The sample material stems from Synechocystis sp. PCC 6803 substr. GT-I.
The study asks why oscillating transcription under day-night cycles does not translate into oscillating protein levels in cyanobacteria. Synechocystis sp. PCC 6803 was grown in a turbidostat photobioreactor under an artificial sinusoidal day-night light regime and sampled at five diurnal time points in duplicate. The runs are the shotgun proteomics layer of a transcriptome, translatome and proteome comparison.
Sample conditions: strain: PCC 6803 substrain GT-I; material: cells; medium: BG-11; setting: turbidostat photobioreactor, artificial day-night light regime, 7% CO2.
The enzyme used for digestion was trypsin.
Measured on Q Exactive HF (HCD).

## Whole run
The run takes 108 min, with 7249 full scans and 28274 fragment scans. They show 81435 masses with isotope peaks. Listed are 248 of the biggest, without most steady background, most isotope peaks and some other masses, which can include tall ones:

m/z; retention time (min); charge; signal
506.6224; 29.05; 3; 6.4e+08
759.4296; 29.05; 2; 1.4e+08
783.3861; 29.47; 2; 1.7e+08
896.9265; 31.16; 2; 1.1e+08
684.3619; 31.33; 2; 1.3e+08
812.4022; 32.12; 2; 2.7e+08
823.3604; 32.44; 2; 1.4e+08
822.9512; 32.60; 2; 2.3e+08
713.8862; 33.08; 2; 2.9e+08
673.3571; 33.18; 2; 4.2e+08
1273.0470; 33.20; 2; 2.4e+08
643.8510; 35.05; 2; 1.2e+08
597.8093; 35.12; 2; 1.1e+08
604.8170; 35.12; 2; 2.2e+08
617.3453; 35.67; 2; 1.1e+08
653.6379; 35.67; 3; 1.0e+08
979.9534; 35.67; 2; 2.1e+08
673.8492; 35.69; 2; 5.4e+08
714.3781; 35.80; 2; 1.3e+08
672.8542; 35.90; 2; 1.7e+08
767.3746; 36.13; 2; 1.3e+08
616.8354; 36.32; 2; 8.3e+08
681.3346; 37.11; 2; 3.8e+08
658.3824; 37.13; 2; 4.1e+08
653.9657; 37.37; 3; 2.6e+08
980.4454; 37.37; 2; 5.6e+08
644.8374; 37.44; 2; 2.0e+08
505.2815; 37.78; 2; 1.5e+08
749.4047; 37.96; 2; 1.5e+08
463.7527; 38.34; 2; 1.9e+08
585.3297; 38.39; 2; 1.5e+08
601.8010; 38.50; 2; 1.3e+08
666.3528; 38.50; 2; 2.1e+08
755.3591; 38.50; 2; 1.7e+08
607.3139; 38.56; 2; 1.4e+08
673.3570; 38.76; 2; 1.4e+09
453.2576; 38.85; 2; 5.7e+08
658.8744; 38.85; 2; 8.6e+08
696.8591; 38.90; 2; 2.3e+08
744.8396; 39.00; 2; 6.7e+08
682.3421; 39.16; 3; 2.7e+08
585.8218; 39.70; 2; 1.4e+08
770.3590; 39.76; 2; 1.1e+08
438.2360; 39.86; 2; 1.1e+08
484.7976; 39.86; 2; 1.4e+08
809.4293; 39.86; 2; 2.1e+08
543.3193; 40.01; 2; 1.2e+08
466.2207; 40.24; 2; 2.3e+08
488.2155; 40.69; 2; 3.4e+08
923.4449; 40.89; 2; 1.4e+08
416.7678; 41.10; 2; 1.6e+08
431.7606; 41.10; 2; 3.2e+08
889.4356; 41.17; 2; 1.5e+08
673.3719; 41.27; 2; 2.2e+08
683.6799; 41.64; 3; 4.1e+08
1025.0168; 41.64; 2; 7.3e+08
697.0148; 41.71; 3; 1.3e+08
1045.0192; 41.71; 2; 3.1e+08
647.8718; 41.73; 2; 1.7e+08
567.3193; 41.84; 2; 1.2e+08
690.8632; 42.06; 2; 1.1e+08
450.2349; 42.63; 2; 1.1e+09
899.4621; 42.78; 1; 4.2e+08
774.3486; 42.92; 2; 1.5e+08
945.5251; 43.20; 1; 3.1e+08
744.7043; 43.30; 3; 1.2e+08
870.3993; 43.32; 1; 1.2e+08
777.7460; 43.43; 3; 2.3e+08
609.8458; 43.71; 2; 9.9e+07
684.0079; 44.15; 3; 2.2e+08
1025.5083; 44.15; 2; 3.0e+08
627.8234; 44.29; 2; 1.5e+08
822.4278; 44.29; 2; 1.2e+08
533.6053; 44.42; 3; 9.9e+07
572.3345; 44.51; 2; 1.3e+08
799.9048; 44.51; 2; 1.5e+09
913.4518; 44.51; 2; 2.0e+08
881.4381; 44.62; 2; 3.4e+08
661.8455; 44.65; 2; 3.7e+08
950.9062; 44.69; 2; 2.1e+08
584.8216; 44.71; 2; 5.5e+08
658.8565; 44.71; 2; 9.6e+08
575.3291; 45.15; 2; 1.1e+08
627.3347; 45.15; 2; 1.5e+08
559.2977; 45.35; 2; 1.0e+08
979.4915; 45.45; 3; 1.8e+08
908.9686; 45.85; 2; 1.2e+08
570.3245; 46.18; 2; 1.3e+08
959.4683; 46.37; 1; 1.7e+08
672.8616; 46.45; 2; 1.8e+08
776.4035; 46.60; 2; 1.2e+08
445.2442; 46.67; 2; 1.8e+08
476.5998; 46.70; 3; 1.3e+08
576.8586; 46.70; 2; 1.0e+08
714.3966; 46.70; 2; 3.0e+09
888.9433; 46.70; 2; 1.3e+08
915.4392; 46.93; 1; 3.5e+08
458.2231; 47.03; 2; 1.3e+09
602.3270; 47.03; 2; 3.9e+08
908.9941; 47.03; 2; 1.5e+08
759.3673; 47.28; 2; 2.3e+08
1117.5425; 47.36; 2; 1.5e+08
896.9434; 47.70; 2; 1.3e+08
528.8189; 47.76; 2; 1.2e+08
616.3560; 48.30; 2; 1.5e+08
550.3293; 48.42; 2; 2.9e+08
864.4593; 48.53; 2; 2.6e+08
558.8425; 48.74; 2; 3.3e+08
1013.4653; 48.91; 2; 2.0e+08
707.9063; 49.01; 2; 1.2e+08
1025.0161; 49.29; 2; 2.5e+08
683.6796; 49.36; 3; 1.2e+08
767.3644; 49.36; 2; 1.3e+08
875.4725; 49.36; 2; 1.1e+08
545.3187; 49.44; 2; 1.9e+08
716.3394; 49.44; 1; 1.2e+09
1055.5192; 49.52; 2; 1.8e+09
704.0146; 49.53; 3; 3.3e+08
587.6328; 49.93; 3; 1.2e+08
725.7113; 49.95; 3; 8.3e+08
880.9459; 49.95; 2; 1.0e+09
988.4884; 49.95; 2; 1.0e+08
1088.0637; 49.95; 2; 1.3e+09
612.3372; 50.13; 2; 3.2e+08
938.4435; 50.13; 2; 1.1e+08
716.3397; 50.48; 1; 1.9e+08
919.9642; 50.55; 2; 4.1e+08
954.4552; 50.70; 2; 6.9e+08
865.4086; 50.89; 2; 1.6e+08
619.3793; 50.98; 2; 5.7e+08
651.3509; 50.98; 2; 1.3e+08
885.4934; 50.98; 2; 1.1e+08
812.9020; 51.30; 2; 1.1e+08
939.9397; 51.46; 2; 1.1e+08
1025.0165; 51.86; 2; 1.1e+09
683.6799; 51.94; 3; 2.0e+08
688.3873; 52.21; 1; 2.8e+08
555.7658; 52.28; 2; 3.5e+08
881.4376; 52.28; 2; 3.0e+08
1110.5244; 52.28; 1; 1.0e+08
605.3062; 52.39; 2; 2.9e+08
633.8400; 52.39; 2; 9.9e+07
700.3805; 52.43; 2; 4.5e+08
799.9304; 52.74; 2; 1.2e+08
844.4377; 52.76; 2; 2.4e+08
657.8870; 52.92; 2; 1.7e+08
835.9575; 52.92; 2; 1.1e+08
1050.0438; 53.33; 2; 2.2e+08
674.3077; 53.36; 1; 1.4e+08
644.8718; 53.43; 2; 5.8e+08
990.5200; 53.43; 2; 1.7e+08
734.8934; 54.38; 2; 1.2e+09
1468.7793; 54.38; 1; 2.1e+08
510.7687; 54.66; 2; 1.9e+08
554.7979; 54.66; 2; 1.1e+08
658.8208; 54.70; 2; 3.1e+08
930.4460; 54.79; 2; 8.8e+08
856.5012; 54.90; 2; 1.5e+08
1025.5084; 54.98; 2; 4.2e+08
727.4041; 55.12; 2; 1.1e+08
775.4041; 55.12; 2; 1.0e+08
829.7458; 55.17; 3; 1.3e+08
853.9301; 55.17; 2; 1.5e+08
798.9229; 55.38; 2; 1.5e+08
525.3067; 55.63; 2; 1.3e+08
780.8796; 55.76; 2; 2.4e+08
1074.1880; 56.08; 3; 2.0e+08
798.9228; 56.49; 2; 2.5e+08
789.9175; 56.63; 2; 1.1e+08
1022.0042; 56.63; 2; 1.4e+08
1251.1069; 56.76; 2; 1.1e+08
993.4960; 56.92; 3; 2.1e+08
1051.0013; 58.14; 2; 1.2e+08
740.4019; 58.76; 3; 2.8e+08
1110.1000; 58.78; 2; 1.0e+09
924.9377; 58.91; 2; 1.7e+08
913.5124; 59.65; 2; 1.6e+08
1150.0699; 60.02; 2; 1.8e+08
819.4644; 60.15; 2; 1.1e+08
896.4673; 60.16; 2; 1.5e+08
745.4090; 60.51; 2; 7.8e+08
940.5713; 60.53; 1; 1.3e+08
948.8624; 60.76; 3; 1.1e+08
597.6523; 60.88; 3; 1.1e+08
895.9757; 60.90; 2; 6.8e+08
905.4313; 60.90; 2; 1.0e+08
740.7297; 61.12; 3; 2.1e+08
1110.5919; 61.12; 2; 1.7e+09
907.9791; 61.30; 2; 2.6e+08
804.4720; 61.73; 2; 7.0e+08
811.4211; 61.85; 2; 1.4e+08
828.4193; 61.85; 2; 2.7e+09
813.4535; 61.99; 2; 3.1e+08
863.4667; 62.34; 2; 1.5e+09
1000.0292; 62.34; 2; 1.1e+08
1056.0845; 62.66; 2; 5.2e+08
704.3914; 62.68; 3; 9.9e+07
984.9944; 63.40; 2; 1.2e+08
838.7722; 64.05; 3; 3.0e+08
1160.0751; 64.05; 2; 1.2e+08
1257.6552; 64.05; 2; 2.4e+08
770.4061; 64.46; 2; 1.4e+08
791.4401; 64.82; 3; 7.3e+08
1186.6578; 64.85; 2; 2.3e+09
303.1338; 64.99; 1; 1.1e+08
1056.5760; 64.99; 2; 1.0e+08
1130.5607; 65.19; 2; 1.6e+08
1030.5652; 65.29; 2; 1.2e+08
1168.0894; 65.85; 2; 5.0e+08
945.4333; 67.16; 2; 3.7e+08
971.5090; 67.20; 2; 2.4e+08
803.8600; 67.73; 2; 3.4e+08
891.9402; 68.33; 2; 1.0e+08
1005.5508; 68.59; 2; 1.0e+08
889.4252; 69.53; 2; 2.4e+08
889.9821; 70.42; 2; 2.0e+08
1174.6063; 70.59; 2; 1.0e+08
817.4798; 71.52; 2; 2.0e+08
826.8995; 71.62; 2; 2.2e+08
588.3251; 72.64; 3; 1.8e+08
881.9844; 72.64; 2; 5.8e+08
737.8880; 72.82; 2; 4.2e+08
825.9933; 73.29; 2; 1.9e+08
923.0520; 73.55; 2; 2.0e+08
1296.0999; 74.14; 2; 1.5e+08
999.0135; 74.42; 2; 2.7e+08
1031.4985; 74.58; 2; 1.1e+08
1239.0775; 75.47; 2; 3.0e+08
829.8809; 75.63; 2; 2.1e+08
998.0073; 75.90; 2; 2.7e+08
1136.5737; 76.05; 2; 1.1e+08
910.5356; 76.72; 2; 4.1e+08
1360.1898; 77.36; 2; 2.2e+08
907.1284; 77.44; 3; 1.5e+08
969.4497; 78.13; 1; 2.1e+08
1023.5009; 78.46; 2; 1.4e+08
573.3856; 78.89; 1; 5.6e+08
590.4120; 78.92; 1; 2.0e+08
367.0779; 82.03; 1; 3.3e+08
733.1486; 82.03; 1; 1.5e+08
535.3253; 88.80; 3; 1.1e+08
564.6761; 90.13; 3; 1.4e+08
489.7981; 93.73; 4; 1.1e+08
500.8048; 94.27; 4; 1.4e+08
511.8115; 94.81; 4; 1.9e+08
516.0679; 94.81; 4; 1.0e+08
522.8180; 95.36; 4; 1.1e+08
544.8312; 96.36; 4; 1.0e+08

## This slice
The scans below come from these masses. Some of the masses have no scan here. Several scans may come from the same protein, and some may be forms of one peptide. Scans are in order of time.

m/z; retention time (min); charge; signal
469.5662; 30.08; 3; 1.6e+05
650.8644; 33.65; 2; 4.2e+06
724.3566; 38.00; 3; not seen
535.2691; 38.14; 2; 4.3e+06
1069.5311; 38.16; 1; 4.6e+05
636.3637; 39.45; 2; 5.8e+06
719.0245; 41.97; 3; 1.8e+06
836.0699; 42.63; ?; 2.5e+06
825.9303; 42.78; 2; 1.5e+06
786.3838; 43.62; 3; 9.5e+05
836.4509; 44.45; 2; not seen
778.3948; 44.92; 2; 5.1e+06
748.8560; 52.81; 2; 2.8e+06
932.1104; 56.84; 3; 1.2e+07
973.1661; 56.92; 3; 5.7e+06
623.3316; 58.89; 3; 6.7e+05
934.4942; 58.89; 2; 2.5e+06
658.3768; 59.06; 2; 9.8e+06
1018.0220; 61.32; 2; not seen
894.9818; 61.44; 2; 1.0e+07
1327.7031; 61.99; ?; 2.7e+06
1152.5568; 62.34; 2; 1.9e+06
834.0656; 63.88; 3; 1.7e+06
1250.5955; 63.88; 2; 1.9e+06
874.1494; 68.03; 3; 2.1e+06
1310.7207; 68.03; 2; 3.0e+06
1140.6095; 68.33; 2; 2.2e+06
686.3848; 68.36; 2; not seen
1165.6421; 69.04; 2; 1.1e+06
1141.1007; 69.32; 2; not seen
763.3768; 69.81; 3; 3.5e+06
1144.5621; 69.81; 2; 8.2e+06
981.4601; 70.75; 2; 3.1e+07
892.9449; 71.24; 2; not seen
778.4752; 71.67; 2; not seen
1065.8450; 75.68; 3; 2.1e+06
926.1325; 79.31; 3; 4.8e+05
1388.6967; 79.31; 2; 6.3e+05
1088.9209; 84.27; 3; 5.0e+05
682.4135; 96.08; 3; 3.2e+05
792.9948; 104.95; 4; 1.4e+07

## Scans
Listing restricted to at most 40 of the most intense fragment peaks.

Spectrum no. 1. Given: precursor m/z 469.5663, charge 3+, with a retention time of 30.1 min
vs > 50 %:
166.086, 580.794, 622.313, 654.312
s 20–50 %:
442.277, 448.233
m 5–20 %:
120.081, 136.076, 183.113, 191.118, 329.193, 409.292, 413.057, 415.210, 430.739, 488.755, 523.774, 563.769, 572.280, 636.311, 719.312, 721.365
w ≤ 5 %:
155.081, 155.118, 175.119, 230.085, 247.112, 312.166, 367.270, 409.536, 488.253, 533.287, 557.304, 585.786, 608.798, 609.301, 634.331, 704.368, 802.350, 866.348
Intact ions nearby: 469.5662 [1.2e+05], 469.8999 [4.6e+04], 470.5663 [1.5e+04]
Suggested sequence: VM[Oxidation]NADRFDLPRG
Est. probability: 99%
Matched peaks:
120.081	imm F
183.113	b2-CH4SO
247.112	b2
312.166	y3-NH3
329.193	y3
430.739	y7^2+
442.277	y4
448.233	precursor-CH4SO^3+
488.253	y8^2+
523.774	y9^2+
557.304	y5
572.280	y10-NH3^2+
580.794	y10^2+
622.313	y11-CH4SO^2+
654.312	y11^2+
704.368	y6

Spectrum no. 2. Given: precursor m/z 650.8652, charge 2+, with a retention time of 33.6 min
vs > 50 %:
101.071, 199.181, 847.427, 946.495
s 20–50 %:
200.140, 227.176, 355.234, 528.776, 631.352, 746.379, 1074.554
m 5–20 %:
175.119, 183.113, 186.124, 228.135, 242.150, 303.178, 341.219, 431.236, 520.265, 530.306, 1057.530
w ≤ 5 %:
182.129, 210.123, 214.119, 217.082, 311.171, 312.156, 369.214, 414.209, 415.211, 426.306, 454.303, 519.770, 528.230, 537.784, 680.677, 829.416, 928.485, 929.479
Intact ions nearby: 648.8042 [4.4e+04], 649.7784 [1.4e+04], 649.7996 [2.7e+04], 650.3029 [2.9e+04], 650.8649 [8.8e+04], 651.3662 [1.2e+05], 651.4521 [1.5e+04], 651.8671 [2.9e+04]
Suggested sequence: LLQVTDTVQQR
Est. probability: 99%
Matched peaks:
101.071	imm Q
175.119	y1
199.181	a2
200.140	internal QV-CO
217.082	internal TD
227.176	b2
228.135	internal QV
242.150	internal LQ
303.178	y2
341.219	internal LQV
355.234	b3
414.209	y3-NH3
415.211	y7-H2O^2+
426.306	a4
431.236	y3
454.303	b4
528.776	y9-H2O^2+
530.306	y4
537.784	y9^2+
631.352	y5
746.379	y6
829.416	y7-H2O
847.427	y7
928.485	y8-H2O
946.495	y8
1057.530	y9-NH3
1074.554	y9

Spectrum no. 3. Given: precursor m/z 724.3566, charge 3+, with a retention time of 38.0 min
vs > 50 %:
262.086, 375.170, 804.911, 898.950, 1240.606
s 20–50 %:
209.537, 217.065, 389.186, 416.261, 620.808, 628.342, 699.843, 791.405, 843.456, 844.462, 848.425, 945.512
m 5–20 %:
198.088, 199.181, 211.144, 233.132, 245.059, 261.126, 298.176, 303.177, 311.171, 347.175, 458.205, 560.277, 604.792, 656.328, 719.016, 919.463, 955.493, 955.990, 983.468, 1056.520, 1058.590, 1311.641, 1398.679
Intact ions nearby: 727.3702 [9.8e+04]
Suggested sequence: M[Oxidation]NITSPLSAPSHQYPDALGR
Est. probability: 99%
Matched peaks:
198.088	b2-CH4SO
211.144	internal PL
245.059	b2-NH3
262.086	b2
298.176	internal SPL
311.171	b3-CH4SO
347.175	a3
375.170	b3
416.261	y4
458.205	b4-H2O
620.808	y11^2+
628.342	y6
656.328	y12^2+
699.843	y13^2+
791.405	y7
804.911	y15^2+
848.425	y16^2+
898.950	y17^2+
919.463	y8
955.493	y18^2+
955.990	y18^2+ M+1
1056.520	y9
1240.606	y11
1311.641	y12
1398.679	y13

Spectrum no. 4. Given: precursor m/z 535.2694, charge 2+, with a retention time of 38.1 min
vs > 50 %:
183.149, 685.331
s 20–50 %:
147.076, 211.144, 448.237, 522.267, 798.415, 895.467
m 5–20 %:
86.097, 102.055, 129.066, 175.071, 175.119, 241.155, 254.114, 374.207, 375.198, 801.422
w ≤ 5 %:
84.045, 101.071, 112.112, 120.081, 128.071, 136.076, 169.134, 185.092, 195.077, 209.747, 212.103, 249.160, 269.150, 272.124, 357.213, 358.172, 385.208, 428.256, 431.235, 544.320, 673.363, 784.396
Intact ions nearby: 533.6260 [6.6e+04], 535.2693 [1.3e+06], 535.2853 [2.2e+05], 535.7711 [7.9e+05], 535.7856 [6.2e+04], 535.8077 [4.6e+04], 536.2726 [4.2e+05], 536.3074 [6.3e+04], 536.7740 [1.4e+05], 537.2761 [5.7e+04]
Suggested sequence: SSPLYFAER
Est. probability: 99%
Matched peaks:
84.045	imm E-H2O
86.097	imm L/I
102.055	imm E
120.081	imm F
136.076	imm Y
147.076	a2
175.071	b2
175.119	y1
183.149	internal PL-CO
185.092	internal SP
211.144	internal PL
254.114	b3-H2O
272.124	b3
357.213	a4
358.172	y3-NH3
374.207	internal PLY
375.198	y3
385.208	b4
448.237	y7^2+
522.267	y4
685.331	y5
798.415	y6
895.467	y7

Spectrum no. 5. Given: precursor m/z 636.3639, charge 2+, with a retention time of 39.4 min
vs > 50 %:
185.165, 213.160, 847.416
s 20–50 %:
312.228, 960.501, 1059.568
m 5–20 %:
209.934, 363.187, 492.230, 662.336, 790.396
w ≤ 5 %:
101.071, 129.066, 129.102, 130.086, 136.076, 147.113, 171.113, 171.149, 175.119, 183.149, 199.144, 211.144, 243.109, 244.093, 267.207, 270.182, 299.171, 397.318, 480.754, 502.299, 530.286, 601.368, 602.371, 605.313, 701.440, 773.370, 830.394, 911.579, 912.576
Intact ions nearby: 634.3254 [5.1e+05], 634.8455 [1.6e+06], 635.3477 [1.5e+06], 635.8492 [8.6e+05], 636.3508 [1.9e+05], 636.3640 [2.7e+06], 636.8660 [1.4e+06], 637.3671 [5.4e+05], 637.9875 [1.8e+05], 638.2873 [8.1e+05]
Suggested sequence: LVVIGQGLESEK
Est. probability: 99%
Matched peaks:
101.071	imm Q
129.102	y1-H2O
130.086	y1-NH3
147.113	y1
171.113	internal IG
171.149	internal VV-CO
185.165	a2
199.144	internal VV
213.160	b2
243.109	internal GQG
270.182	internal VIG
299.171	internal IGQ
312.228	b3
363.187	y3
480.754	y9^2+
492.230	y4
530.286	y10^2+
605.313	y5
662.336	y6
773.370	y7-NH3
790.396	y7
830.394	y8-NH3
847.416	y8
960.501	y9
1059.568	y10

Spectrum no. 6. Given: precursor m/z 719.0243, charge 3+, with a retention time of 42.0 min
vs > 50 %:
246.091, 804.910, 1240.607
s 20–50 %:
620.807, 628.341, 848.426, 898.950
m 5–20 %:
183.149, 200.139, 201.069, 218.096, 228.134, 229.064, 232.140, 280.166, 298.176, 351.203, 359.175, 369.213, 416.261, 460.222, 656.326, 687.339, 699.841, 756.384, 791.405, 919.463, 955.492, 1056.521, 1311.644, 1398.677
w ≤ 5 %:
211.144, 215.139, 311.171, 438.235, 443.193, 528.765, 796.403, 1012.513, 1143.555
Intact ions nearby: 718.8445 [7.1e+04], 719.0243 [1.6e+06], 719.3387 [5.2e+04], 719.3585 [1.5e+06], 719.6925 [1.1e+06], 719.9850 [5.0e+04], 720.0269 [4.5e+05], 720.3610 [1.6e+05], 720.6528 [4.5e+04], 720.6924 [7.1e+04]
Compared with scan 3, this peptide measures about 16.00 Da lighter. Recurring here: scan 3's y12, y12^2+, y13, y13^2+, y15^2+, y16^2+, y17^2+ and y18^2+. Shifted by that mass: scan 3's b2 to 246.091, b3 to 359.175.
Suggested sequence: MNITSPLSAPSHQYPDALGR
Est. probability: 99%
Matched peaks:
183.149	internal PL-CO
200.139	internal NI-CO
211.144	internal PL
215.139	internal IT
218.096	a2
228.134	internal NI
229.064	b2-NH3
232.140	y2
246.091	b2
280.166	internal SPL-H2O
298.176	internal SPL
359.175	b3
369.213	internal PLSA
416.261	y4
443.193	b4-NH3
460.222	b4
528.765	y9^2+
620.807	y11^2+
628.341	y6
656.326	y12^2+
699.841	y13^2+
756.384	y14^2+
791.405	y7
796.403	y15-NH3^2+
804.910	y15^2+
848.426	y16^2+
898.950	y17^2+
919.463	y8
955.492	y18^2+
1012.513	b10
1056.521	y9
1143.555	y10
1240.607	y11
1311.644	y12
1398.677	y13

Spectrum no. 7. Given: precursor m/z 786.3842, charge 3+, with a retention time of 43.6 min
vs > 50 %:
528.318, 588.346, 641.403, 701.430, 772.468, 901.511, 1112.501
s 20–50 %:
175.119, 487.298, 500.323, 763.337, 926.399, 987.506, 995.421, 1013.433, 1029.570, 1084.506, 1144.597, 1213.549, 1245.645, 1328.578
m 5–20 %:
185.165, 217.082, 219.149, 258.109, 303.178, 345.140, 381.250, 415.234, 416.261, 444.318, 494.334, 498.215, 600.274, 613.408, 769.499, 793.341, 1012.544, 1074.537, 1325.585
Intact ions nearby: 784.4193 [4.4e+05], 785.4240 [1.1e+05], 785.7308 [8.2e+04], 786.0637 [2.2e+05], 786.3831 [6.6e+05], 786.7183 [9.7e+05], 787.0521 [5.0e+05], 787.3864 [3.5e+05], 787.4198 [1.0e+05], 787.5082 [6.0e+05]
Suggested sequence: DAGRAEYYSVTDQEAITALQR
Est. probability: 99%
Matched peaks:
175.119	y1
217.082	internal TD
258.109	internal QE
303.178	y2
345.140	internal TDQ
416.261	y3
487.298	y4
498.215	b9-H2O^2+
588.346	y5
600.274	b6
701.430	y6
763.337	b7
772.468	y7
793.341	b14^2+
901.511	y8
926.399	b8
995.421	b9-H2O
1012.544	y9-NH3
1013.433	b9
1029.570	y9
1084.506	a10
1112.501	b10
1144.597	y10
1213.549	b11
1245.645	y11
1328.578	b12

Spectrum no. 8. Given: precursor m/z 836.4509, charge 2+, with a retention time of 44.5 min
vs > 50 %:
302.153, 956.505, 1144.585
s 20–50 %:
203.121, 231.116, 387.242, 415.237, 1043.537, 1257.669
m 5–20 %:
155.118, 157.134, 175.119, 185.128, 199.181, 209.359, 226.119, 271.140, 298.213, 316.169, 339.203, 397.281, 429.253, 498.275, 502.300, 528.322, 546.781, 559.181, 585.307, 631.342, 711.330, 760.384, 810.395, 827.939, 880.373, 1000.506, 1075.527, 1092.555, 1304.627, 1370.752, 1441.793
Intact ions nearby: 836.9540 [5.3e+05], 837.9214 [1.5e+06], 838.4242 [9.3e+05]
Suggested sequence: VMALITSPVEEQQVK
Est. probability: 99%
Matched peaks:
157.134	internal AL-CO
185.128	internal AL
203.121	a2
231.116	b2
298.213	internal ALI
302.153	b3
316.169	internal MAL
387.242	a4
415.237	b4
429.253	internal MALI
502.300	y4
528.322	b5
631.342	y5
711.330	internal PVEEQQ
760.384	y6
827.939	precursor-NH3^2+
956.505	y8
1043.537	y9
1144.585	y10
1257.669	y11
1370.752	y12
1441.793	y13

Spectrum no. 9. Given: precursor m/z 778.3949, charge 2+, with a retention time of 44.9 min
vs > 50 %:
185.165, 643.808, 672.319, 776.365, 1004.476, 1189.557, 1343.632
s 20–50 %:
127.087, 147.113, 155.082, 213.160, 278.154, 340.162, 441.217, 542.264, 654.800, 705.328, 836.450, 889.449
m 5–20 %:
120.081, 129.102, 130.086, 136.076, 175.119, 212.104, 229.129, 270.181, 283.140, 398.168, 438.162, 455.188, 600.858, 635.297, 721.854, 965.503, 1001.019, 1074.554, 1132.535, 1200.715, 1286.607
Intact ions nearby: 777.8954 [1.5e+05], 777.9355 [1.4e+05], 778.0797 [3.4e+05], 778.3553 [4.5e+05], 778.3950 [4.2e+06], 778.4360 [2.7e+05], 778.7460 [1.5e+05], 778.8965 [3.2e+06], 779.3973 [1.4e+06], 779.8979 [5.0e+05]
Suggested sequence: IVGPGQDLAYTYMK
Est. probability: 99%
Matched peaks:
127.087	internal GP-CO
129.102	y1-H2O
130.086	y1-NH3
136.076	imm Y
147.113	y1
155.082	internal GP
185.165	a2
212.104	internal GPG
213.160	b2
270.181	b3
278.154	y2
283.140	internal PGQ
340.162	internal GPGQ
398.168	internal PGQD
441.217	y3
542.264	y4
635.297	y11-NH3^2+
643.808	y11^2+
672.319	y12^2+
705.328	y5
721.854	y13^2+
776.365	y6
889.449	y7
1004.476	y8
1132.535	y9
1189.557	y10
1286.607	y11
1343.632	y12

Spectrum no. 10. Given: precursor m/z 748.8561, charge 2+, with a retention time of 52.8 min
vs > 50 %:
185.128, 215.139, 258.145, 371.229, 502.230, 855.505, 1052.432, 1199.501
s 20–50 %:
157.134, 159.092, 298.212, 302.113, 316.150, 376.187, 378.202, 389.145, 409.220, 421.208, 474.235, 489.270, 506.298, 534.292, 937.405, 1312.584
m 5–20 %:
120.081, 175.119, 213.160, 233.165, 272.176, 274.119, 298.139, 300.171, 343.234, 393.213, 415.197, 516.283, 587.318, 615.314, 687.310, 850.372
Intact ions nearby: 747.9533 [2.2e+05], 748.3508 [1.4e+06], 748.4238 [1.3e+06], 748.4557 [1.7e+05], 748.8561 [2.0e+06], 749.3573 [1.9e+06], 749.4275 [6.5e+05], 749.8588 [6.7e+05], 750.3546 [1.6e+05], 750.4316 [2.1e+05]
Suggested sequence: ALIFDSYYDAYR
Est. probability: 99%
Matched peaks:
120.081	imm F
157.134	a2
175.119	y1
185.128	b2
298.212	b3
376.187	internal IFD
409.220	y3
489.270	internal LIFD
687.310	y5
850.372	y6
937.405	y7
1052.432	y8
1199.501	y9
1312.584	y10

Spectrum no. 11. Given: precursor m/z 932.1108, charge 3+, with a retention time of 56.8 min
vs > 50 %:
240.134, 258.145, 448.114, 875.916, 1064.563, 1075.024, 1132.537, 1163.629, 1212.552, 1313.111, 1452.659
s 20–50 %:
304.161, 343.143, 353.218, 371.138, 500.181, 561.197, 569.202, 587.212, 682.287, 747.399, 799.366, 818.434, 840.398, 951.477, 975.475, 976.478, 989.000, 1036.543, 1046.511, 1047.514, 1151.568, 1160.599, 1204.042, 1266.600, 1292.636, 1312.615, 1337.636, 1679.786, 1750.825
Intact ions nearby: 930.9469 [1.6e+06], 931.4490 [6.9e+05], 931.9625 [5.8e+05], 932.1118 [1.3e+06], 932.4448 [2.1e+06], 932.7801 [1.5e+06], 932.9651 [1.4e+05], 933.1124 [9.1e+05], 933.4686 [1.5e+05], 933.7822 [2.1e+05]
Suggested sequence: AVSIC[Carbamidomethyl]DGDILANLDADDAFASDRLEK
Est. probability: 99%
Matched peaks:
240.134	b3-H2O
258.145	b3
353.218	b4-H2O
448.114	internal C[Carbamidomethyl]DGD
747.399	y6
818.434	y7
840.398	y15^2+
875.916	y16^2+
989.000	y18^2+
1036.543	y9
1046.511	y19^2+
1075.024	y20^2+
1132.537	y21^2+
1151.568	y10
1204.042	y22-NH3^2+
1212.552	y22^2+
1266.600	y11
1312.615	y24^2+
1313.111	y24^2+ M+1
1337.636	y12
1452.659	y13
1679.786	y15
1750.825	y16

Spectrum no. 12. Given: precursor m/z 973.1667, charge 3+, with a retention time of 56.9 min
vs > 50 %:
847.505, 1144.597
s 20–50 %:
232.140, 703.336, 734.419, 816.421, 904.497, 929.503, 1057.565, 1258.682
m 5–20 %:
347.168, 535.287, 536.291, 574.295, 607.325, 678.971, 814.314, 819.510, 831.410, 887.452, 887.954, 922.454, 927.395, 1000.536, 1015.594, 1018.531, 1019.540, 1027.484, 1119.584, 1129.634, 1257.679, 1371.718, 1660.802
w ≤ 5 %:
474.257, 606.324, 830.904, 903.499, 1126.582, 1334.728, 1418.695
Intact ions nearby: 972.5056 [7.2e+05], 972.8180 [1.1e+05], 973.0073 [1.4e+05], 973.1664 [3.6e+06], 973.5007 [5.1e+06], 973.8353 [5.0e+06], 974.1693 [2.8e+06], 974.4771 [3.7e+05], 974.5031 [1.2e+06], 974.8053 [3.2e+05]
Suggested sequence: LAILGHEIPANEC[Carbamidomethyl]QNISGALLEQVDGR
Est. probability: 99%
Matched peaks:
232.140	y2
347.168	y3
574.295	y5
703.336	y6
734.419	b7
816.421	y7
819.510	a8
830.904	b15^2+
847.505	b8
887.452	b16^2+
922.454	b17-NH3^2+
929.503	y8
1000.536	y9
1015.594	b10
1027.484	y19-NH3^2+
1057.565	y10
1126.582	y11-H2O
1129.634	b11
1144.597	y11
1257.679	y12
1258.682	b12
1371.718	y13
1660.802	b15

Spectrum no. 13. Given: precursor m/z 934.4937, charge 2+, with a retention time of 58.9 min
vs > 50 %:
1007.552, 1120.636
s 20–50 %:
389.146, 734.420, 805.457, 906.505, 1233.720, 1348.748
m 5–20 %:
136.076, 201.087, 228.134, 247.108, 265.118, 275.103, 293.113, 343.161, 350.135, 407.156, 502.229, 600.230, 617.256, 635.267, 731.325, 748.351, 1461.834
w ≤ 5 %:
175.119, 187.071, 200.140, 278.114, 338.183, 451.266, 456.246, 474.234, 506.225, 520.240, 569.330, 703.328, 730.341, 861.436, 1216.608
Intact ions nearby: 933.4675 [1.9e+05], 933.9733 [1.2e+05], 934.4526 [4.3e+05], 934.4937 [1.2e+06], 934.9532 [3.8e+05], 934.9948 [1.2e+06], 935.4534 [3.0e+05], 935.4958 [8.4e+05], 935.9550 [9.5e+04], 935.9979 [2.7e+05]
Suggested sequence: EYNLDLITTAPSVIYR
Est. probability: 99%
Matched peaks:
136.076	imm Y
175.119	y1
200.140	internal NL-CO
228.134	internal NL
265.118	a2
275.103	b2-H2O
278.114	internal YN
293.113	b2
338.183	y2
343.161	internal NLD
389.146	b3-H2O
407.156	b3
451.266	y3
456.246	internal NLDL
502.229	b4-H2O
506.225	internal YNLD
520.240	b4
617.256	b5-H2O
635.267	b5
730.341	b6-H2O
731.325	b6-NH3
734.420	y6
748.351	b6
805.457	y7
861.436	b7
906.505	y8
1007.552	y9
1120.636	y10
1233.720	y11
1348.748	y12
1461.834	y13

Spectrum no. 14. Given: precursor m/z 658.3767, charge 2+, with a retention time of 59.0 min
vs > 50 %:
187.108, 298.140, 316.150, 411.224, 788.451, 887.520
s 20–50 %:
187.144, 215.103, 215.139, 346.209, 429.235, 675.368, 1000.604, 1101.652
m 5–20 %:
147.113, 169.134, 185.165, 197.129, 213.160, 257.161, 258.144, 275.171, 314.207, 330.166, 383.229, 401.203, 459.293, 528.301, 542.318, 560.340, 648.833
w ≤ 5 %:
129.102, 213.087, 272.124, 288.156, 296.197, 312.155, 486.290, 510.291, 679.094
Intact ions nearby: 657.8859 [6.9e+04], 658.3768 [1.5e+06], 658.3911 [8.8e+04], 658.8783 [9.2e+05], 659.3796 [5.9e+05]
Suggested sequence: DVTLVLDTLAQK
Est. probability: 99%
Matched peaks:
129.102	y1-H2O
147.113	y1
185.165	internal LV-CO
187.108	a2
187.144	internal TL-CO
197.129	internal TL-H2O
213.160	internal LV
215.103	b2
215.139	internal TL
257.161	y2-H2O
258.144	y2-NH3
275.171	y2
288.156	a3
296.197	internal VTL-H2O
298.140	b3-H2O
312.155	internal LDT-H2O
314.207	internal VTL
316.150	b3
330.166	internal LDT
346.209	y3
401.203	internal DTLA
411.224	b4-H2O
429.235	b4
459.293	y4
510.291	b5-H2O
528.301	b5
560.340	y5
675.368	y6
788.451	y7
887.520	y8
1000.604	y9
1101.652	y10

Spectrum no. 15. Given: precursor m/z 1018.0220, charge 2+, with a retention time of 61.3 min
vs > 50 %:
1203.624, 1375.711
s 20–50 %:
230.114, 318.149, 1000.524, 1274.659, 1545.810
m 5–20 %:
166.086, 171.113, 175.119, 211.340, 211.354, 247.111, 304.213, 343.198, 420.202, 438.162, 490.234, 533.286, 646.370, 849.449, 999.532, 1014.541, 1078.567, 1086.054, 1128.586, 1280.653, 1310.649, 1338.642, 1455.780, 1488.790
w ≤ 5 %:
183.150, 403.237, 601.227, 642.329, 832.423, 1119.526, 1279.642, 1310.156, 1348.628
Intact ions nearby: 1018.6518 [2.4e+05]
Suggested sequence: TQLM[Oxidation]GLTAPEMTVLIGGMR
Est. probability: 99%
Matched peaks:
171.113	internal GL
175.119	y1
230.114	b2
318.149	internal LM[Oxidation]G
343.198	b3
420.202	y4
490.234	b4
533.286	y5
642.329	b6-H2O
646.370	y6
832.423	b8
1203.624	y11
1274.659	y12
1375.711	y13
1488.790	y14
1545.810	y15

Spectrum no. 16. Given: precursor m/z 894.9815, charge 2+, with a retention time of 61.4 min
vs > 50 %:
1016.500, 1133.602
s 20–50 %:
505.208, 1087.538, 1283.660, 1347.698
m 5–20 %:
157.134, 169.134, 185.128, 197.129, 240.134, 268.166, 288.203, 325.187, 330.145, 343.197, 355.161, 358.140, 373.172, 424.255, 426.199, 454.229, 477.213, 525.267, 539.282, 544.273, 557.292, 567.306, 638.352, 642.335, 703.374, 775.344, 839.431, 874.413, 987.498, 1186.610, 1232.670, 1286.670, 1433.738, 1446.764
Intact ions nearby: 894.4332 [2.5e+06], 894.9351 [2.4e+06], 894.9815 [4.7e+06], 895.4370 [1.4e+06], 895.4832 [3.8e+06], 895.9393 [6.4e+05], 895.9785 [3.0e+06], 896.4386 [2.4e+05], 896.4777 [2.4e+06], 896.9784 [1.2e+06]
Suggested sequence: AIGTVDVPQEAFMAVLK
Est. probability: 90%
Matched peaks:
157.134	a2
169.134	internal VP-CO
185.128	b2
197.129	internal VP
325.187	b4-H2O
343.197	b4
355.161	internal PQE
373.172	internal GTVD
424.255	b5-H2O
426.199	internal PQEA
454.229	internal VPQE
539.282	b6-H2O
557.292	b6
567.306	y10^2+
638.352	b7-H2O
1133.602	y10
1232.670	y11
1347.698	y12
1446.764	y13

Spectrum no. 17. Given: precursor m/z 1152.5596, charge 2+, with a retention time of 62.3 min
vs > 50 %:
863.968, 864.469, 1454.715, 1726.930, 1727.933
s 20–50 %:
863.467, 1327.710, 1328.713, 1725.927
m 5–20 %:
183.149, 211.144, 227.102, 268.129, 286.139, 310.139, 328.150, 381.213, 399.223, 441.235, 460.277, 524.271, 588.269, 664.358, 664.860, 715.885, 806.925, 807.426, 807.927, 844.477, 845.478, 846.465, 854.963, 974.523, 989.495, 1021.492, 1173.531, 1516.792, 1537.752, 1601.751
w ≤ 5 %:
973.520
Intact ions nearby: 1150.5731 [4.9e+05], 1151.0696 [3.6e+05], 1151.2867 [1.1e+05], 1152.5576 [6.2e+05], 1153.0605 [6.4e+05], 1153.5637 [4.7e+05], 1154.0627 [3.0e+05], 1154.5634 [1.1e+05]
Suggested sequence: YVPETLM[Oxidation]PALTELEEAYYR
Est. probability: 60%
Matched peaks:
989.495	y17-CH4SO^2+
1021.492	y17^2+
1173.531	y9
1454.715	y12
1537.752	y13-CH4SO
1601.751	y13

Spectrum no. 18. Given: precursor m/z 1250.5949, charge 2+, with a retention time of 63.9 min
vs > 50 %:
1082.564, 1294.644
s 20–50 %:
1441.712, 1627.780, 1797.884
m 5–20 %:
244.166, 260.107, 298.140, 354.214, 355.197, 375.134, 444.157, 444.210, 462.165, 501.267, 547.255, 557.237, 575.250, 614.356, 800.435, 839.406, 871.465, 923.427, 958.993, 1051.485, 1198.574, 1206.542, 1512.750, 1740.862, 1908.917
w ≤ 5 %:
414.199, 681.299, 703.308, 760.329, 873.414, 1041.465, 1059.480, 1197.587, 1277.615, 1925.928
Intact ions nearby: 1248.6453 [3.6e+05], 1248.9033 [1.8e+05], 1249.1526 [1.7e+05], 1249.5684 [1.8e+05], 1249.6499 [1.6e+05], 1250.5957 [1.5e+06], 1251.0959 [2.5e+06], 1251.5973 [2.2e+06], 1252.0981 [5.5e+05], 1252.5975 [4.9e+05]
Suggested sequence: MQDSLQGLDAFPDPNAWLEQPK
Est. probability: 99%
Matched peaks:
244.166	y2
260.107	b2
354.214	y3-H2O
355.197	y3-NH3
375.134	b3
414.199	internal QGLD
444.157	b4-H2O
444.210	internal QDSL
462.165	b4
501.267	y4
547.255	a5
557.237	b5-H2O
575.250	b5
614.356	y5
681.299	internal PDPNAW
703.308	b6
760.329	b7
800.435	y6
871.465	y7
873.414	b8
1041.465	b10-H2O
1059.480	b10
1082.564	y9
1197.587	y10
1206.542	b11
1277.615	y11-NH3
1294.644	y11
1441.712	y12
1512.750	y13
1627.780	y14
1740.862	y15
1797.884	y16
1908.917	y17-NH3
1925.928	y17

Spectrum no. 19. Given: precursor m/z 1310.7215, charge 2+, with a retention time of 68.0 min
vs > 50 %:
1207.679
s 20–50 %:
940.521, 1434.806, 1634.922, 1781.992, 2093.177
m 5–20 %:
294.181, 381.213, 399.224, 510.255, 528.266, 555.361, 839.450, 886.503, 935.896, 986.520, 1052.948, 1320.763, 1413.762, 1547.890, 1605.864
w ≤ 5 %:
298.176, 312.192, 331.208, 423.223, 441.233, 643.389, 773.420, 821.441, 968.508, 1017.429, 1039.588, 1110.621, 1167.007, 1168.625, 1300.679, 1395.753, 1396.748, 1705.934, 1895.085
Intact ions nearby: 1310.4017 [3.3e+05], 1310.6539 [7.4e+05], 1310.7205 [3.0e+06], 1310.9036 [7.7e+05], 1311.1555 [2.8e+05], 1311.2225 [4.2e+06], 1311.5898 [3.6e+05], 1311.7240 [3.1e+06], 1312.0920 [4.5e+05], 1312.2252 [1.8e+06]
Suggested sequence: SPLTEPTLFSINIPAVPAEQIAGVR
Est. probability: 99%
Matched peaks:
294.181	internal PLT-H2O
298.176	b3
312.192	internal PLT
331.208	y3
381.213	b4-H2O
399.224	b4
441.233	internal PLTE
510.255	b5-H2O
528.266	b5
643.389	y6
821.441	b8-H2O
839.450	b8
940.521	y9
968.508	b9-H2O
986.520	b9
1039.588	y10
1110.621	y11
1168.625	b11-H2O
1207.679	y12
1300.679	b12
1320.763	y13
1395.753	b13-H2O
1396.748	b13-NH3
1413.762	b13
1434.806	y14
1547.890	y15
1634.922	y16
1781.992	y17
1895.085	y18
2093.177	y20

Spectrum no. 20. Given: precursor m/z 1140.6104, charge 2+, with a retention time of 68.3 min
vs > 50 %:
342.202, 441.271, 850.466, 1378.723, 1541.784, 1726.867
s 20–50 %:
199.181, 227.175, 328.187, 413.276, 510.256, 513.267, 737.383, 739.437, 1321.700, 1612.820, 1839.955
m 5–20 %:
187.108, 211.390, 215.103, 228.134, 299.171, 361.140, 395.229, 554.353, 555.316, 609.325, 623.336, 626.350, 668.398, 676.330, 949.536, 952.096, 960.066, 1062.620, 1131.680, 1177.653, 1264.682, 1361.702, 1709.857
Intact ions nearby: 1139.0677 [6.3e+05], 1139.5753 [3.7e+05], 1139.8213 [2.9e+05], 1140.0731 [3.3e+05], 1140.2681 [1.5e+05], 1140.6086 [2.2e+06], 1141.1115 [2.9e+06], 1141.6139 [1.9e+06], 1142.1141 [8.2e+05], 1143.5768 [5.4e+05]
Suggested sequence: IIDVINAYGGSDLVLNLDTFK
Est. probability: 99%
Matched peaks:
187.108	internal DV-CO
199.181	a2
215.103	internal DV
227.175	b2
228.134	internal IN
299.171	internal INA
328.187	internal IDV
342.202	b3
395.229	y3
413.276	a4
441.271	b4
510.256	y4
554.353	b5
623.336	y5
668.398	b6
737.383	y6
739.437	b7
850.466	y7
949.536	y8
1062.620	y9
1177.653	y10
1264.682	y11
1321.700	y12
1361.702	y13-NH3
1378.723	y13
1541.784	y14
1612.820	y15
1726.867	y16
1839.955	y17

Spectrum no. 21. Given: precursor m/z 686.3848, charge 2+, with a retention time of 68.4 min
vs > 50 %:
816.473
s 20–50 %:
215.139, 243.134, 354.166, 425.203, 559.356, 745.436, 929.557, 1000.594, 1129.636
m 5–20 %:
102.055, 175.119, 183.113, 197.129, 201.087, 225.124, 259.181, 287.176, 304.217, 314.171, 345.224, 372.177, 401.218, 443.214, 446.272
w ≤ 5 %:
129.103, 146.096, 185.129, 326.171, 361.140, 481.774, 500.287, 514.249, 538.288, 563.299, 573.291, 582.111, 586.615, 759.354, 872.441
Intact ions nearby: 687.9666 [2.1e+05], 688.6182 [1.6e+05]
Suggested sequence: ELEAIAWLTGLR
Est. probability: 99%
Matched peaks:
102.055	a1
175.119	y1
185.129	internal AI
201.087	internal EA
215.139	a2
225.124	b2-H2O
243.134	b2
314.171	internal LEA
345.224	y3
354.166	b3-H2O
372.177	b3
401.218	internal WLT
425.203	b4-H2O
443.214	b4
446.272	y4
538.288	b5-H2O
559.356	y5
745.436	y6
816.473	y7
929.557	y8
1000.594	y9
1129.636	y10

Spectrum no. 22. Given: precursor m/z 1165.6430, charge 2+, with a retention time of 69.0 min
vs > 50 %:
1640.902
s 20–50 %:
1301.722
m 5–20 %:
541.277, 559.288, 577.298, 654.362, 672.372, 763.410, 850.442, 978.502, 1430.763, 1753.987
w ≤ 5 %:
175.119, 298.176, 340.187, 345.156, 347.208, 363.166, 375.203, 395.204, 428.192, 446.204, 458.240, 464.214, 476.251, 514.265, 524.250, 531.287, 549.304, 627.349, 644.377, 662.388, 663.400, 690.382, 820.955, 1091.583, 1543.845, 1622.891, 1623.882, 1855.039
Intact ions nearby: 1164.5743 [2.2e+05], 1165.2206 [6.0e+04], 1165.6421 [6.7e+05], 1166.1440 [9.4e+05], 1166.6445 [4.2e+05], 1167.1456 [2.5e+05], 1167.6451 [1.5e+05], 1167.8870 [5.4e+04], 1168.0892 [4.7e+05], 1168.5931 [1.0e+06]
Suggested sequence: IGGFTTLPLEPLLQSPASLGYR
Est. probability: 99%
Matched peaks:
175.119	y1
340.187	internal PLE
347.208	a4
363.166	internal GGFT
375.203	b4
395.204	y3
458.240	b5-H2O
476.251	b5
549.304	a6
559.288	b6-H2O
577.298	b6
662.388	a7
672.372	b7-H2O
690.382	b7
763.410	y7
820.955	y15^2+
850.442	y8
978.502	y9
1091.583	y10
1301.722	y12
1430.763	y13
1543.845	y14
1622.891	y15-H2O
1623.882	y15-NH3
1640.902	y15
1753.987	y16
1855.039	y17

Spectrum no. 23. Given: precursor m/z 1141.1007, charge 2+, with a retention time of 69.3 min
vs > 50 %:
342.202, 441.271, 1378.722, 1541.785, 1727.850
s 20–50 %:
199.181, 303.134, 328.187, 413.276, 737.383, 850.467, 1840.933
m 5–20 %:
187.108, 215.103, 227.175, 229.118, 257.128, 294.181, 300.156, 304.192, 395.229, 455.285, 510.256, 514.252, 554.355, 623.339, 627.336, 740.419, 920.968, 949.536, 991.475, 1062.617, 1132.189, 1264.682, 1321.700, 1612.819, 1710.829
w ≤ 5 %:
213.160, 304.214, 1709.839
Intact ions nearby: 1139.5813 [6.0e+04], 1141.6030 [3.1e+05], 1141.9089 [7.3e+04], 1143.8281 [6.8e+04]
Compared with scan 20, the neutral mass is about 0.98 Da heavier. Shared peaks include scan 20's y7, y8, y9, y11, y12, y13, y14 and y15. Shifted by that mass: scan 20's b7 to 740.419, y16 to 1727.850, y17 to 1840.933.
Suggested sequence: IIDVIN[Deamidated]AYGGSDLVLNLDTFK
Est. probability: 99%
Matched peaks:
187.108	internal DV-CO
199.181	a2
213.160	internal VI
215.103	internal DV
227.175	b2
229.118	internal ID
294.181	y2
300.156	internal IN[Deamidated]A
328.187	internal IDV
342.202	b3
395.229	y3
413.276	a4
441.271	b4
510.256	y4
554.355	b5
623.339	y5
737.383	y6
740.419	b7
850.467	y7
920.968	y17^2+
949.536	y8
1062.617	y9
1264.682	y11
1321.700	y12
1378.722	y13
1541.785	y14
1612.819	y15
1709.839	y16-H2O
1710.829	y16-NH3
1727.850	y16
1840.933	y17

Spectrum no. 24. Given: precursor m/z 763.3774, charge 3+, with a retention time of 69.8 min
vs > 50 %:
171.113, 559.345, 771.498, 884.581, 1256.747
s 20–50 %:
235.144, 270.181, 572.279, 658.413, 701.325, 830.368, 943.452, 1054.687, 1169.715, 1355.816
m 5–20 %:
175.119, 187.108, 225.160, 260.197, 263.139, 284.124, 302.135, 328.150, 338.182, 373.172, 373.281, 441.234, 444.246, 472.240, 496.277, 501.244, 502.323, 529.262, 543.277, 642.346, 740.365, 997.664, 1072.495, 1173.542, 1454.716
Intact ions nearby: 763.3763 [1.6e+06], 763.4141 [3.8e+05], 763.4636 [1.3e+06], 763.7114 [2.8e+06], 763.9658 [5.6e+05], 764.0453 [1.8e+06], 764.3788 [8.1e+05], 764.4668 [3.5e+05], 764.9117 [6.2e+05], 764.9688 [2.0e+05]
Suggested sequence: YVPETLMPALTELEEAYYR
Est. probability: 99%
Matched peaks:
175.119	y1
235.144	a2
263.139	b2
328.150	internal PET
338.182	y2
441.234	internal PETL
501.244	y3
572.279	y4
701.325	y5
830.368	y6
943.452	y7
1072.495	y8
1173.542	y9
1454.716	y12
Probably mixed in: AVVSDGILLVGELLK (2+), giving b2 171.113, y2 260.197, b3 270.181, y3 373.281, b5 472.240, y4 502.323, b6 529.262, y5 559.345, b7 642.346, y6 658.413, y7 771.498, y8 884.581, y9 997.664, y10 1054.687, y11 1169.715, y12 1256.747, y13 1355.816

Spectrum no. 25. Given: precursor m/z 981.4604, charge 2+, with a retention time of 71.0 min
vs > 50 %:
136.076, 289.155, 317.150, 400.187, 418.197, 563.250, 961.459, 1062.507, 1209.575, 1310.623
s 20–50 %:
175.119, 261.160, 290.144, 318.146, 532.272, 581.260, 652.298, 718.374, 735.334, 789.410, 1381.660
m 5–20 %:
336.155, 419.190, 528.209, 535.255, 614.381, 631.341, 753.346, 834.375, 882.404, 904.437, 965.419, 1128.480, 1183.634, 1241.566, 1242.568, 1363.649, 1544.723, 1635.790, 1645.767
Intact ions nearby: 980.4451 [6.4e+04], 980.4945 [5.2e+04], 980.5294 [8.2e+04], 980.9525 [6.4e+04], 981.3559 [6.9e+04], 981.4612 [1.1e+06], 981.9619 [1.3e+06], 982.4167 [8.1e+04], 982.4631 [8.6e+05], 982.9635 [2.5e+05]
Suggested sequence: FGLEC[Carbamidomethyl]IIYMGVQDMER via the M+1 peak
Est. probability: 75%
Matched peaks:
136.076	imm Y
175.119	y1
834.375	y7
965.419	y8
1128.480	y9
1241.566	y10
1242.568	y10 M+1

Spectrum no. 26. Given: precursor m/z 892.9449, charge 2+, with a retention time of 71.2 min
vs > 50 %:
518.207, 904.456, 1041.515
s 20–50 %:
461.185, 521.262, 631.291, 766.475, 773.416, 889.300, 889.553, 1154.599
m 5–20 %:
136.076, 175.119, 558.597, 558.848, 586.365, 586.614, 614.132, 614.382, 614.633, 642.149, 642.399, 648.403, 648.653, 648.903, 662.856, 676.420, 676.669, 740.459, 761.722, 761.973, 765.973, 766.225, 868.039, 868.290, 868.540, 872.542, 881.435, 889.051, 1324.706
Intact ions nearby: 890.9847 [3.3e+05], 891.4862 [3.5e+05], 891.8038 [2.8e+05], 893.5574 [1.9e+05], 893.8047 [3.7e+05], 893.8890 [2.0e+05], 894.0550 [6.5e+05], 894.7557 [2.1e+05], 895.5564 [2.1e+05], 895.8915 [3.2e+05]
Suggested sequence: C[Pyro-carbamidomethyl]GFLGLLHMEIVQER
Est. probability: 70%
Matched peaks:
175.119	y1
461.185	b4
518.207	b5
521.262	y8^2+
631.291	b6
662.856	y11^2+
773.416	y6
881.435	b8
904.456	y7
1041.515	y8
1154.599	y9
1324.706	y11

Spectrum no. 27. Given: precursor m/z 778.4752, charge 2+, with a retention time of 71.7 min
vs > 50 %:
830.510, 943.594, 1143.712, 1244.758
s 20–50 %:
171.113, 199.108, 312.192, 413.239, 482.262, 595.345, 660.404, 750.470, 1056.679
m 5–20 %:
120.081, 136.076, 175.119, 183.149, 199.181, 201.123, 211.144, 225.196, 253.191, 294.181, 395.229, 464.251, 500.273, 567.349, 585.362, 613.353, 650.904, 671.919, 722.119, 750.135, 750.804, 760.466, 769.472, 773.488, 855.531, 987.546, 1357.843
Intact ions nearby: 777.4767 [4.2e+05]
Suggested sequence: TPLTSIIGLSATLLR
Est. probability: 99%
Matched peaks:
171.113	a2
175.119	y1
183.149	internal PL-CO
199.108	b2
201.123	internal SI
211.144	internal PL
294.181	b3-H2O
312.192	b3
395.229	b4-H2O
413.239	b4
482.262	b5-H2O
500.273	b5
585.362	a6
595.345	b6-H2O
613.353	b6
660.404	y6
769.472	precursor-H2O^2+
773.488	y7
830.510	y8
943.594	y9
1056.679	y10
1143.712	y11
1244.758	y12
1357.843	y13

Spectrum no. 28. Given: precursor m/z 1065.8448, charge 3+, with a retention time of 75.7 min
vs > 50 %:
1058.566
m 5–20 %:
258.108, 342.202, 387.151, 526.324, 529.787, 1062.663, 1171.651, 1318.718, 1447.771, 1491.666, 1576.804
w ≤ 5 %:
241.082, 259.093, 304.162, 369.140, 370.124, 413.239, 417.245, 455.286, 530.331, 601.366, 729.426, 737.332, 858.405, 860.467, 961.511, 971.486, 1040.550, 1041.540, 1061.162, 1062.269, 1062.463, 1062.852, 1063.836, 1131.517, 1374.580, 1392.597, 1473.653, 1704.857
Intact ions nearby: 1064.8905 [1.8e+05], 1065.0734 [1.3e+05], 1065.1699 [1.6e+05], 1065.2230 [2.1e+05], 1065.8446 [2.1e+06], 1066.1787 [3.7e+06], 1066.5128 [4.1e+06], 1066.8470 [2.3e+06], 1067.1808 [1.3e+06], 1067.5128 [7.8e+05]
Suggested sequence: IVELAN[Deamidated]GC[Carbamidomethyl]LC[Carbamidomethyl]C[Carbamidomethyl]TVQEEFLPTMQALLER
Est. probability: 95%
Matched peaks:
241.082	internal EE-H2O
258.108	internal QE
259.093	internal EE
304.162	y2
342.202	b3
369.140	internal QEE-H2O
387.151	internal QEE
413.239	internal VELA
417.245	y3
455.286	b4
526.324	b5
529.787	y9^2+
530.331	y4
601.366	y5
729.426	y6
858.405	b8
860.467	y7
961.511	y8
971.486	b9
1040.550	y9-H2O
1041.540	y9-NH3
1058.566	y9
1131.517	b10
1171.651	y10
1318.718	y11
1374.580	b12-H2O
1392.597	b12
1447.771	y12
1473.653	b13-H2O
1491.666	b13
1576.804	y13
1704.857	y14

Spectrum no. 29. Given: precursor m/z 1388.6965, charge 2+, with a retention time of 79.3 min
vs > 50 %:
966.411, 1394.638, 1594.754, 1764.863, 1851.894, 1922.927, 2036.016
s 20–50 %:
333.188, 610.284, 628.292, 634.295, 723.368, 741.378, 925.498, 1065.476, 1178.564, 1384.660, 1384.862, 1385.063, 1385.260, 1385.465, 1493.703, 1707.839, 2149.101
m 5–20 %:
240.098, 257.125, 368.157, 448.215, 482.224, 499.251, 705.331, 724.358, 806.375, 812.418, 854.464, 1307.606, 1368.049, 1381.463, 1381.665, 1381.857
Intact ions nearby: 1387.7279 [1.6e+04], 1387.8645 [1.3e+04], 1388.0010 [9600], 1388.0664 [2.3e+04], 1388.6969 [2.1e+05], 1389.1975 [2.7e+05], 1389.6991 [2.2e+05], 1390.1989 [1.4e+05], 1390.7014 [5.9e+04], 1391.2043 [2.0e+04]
Suggested sequence: ELEQQILASGLTVSELVC[Carbamidomethyl]TAWDSAR
Est. probability: 99%
Matched peaks:
257.125	internal QQ
333.188	y3
448.215	y4
482.224	b4-H2O
499.251	internal LEQQ
610.284	b5-H2O
628.292	b5
634.295	y5
705.331	y6
723.368	b6-H2O
724.358	b6-NH3
741.378	b6
806.375	y7
854.464	b7
925.498	b8
966.411	y8
1065.476	y9
1178.564	y10
1307.606	y11
1394.638	y12
1493.703	y13
1594.754	y14
1707.839	y15
1764.863	y16
1851.894	y17
1922.927	y18
2036.016	y19
2149.101	y20

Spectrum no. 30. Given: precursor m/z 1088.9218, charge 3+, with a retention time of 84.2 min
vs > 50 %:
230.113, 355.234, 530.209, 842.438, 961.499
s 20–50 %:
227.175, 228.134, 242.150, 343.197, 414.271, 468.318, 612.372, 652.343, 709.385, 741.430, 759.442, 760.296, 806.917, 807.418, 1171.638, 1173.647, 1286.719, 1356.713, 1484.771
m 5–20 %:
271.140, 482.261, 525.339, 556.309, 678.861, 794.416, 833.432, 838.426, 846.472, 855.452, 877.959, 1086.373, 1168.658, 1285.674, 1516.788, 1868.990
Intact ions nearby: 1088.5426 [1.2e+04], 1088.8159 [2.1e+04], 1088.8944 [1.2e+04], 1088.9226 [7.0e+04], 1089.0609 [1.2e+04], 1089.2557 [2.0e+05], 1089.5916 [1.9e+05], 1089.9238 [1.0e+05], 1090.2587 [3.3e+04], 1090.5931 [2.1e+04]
Suggested sequence: LLQIGSFSDPLNAQQAALSLQNLGLETVINP
Est. probability: 90%
Matched peaks:
227.175	b2
228.134	internal LN
230.113	y2
242.150	internal LQ
271.140	internal QAA
343.197	y3
355.234	b3
468.318	b4
525.339	b5
612.372	b6
652.343	internal PLNAQQ
741.430	b7-H2O
759.442	b7
846.472	b8
961.499	b9
1171.638	b11
1285.674	b12
1356.713	b13
1484.771	b14

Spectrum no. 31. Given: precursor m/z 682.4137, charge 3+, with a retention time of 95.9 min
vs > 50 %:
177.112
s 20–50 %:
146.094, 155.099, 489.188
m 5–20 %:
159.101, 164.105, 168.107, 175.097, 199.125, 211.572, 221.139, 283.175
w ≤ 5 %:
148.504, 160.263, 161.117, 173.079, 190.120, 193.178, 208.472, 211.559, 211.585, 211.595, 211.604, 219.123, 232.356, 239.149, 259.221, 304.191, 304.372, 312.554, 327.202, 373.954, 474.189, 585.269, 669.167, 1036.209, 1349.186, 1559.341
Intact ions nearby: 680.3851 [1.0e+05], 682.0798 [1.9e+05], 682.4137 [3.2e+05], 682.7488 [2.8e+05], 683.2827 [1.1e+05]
Suggested sequence: no confident match

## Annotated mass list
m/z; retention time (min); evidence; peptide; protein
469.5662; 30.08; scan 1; VM[Oxidation]NADRFDLPRG; katG
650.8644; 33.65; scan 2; LLQVTDTVQQR; lepA
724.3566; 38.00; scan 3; M[Oxidation]NITSPLSAPSHQYPDALGR; trpB
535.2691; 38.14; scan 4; SSPLYFAER; trpB
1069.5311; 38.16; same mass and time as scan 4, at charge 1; SSPLYFAER; trpB
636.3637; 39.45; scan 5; LVVIGQGLESEK; cobW
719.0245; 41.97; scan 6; MNITSPLSAPSHQYPDALGR; trpB
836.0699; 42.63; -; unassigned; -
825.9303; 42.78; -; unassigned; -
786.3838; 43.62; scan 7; DAGRAEYYSVTDQEAITALQR; trpB
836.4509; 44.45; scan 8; VMALITSPVEEQQVK; Sll0702 protein (P72679)
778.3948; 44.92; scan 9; IVGPGQDLAYTYMK; Slr1944 protein (P74506)
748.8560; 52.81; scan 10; ALIFDSYYDAYR; lepA
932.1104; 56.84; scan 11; AVSIC[Carbamidomethyl]DGDILANLDADDAFASDRLEK; Slr1537 protein (P73422)
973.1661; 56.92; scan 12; LAILGHEIPANEC[Carbamidomethyl]QNISGALLEQVDGR; CRISPR system ring nuclease SSO1393-like domain-containing protein (Q6ZED6)
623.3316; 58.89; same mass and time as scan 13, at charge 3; EYNLDLITTAPSVIYR; lepA
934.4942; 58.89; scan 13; EYNLDLITTAPSVIYR; lepA
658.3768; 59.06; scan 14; DVTLVLDTLAQK; Slr1944 protein (P74506)
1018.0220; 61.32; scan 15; TQLM[Oxidation]GLTAPEMTVLIGGMR; katG
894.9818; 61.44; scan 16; AIGTVDVPQEAFMAVLK; lepA
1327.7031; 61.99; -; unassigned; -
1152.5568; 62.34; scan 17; YVPETLM[Oxidation]PALTELEEAYYR (uncertain); trpB, if the peptide is right
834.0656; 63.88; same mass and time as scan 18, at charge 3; MQDSLQGLDAFPDPNAWLEQPK; Slr1944 protein (P74506)
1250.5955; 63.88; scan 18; MQDSLQGLDAFPDPNAWLEQPK; Slr1944 protein (P74506)
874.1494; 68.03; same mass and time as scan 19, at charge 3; SPLTEPTLFSINIPAVPAEQIAGVR; surE
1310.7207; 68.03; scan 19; SPLTEPTLFSINIPAVPAEQIAGVR; surE
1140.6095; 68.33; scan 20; IIDVINAYGGSDLVLNLDTFK; Slr1944 protein (P74506)
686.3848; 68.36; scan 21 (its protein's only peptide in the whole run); ELEAIAWLTGLR; cysH (rests on one peptide)
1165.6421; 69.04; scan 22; IGGFTTLPLEPLLQSPASLGYR; sll1967
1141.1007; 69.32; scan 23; IIDVIN[Deamidated]AYGGSDLVLNLDTFK; Slr1944 protein (P74506)
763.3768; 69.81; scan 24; YVPETLMPALTELEEAYYR; trpB
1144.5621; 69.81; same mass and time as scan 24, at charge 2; YVPETLMPALTELEEAYYR; trpB
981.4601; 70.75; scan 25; FGLEC[Carbamidomethyl]IIYMGVQDMER via the M+1 peak (uncertain); trpB, if the peptide is right
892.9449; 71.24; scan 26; C[Pyro-carbamidomethyl]GFLGLLHMEIVQER (uncertain); lepA, if the peptide is right
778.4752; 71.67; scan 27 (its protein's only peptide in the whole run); TPLTSIIGLSATLLR; cikA (rests on one peptide)
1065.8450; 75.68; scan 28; IVELAN[Deamidated]GC[Carbamidomethyl]LC[Carbamidomethyl]C[Carbamidomethyl]TVQEEFLPTMQALLER; cobW
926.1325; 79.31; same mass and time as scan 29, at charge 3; ELEQQILASGLTVSELVC[Carbamidomethyl]TAWDSAR; katG
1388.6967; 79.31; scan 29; ELEQQILASGLTVSELVC[Carbamidomethyl]TAWDSAR; katG
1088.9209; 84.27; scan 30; LLQIGSFSDPLNAQQAALSLQNLGLETVINP; Sll0702 protein (P72679)
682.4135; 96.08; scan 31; unassigned; -
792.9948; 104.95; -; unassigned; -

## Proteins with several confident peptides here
- Scans 1, 15 and 29: 3 peptides of Catalase-peroxidase (katG, P73911). These scans cover residues 477-501, 627-645 and 743-754 of its 754 residues.
- Scans 2, 10, 13 and 16: 4 peptides of Elongation factor 4 (lepA, P74751). These scans cover residues 29-39, 198-209, 363-378 and 583-599 of its 603 residues. Scan 26 may belong here too.
- Scans 3, 4, 6, 7 and 24: 4 peptides of Tryptophan synthase beta chain (trpB, Q59992). These scans cover residues 1-20, 28-46, 68-76 and 336-356 of its 412 residues. Scans 17 and 25 may belong here too.
- Scans 5 and 28: 2 peptides of CobW protein (cobW, Q55822). These scans cover residues 73-99 and 333-344 of its 352 residues.
- Scans 8 and 30: 2 peptides of Sll0702 protein (sll0702, P72679). These scans cover residues 70-84 and 100-130 of its 130 residues.
- Scans 9, 14, 18, 20 and 23: 4 peptides of Slr1944 protein (slr1944, P74506). These scans cover residues 138-158, 277-310 and 470-483 of its 538 residues.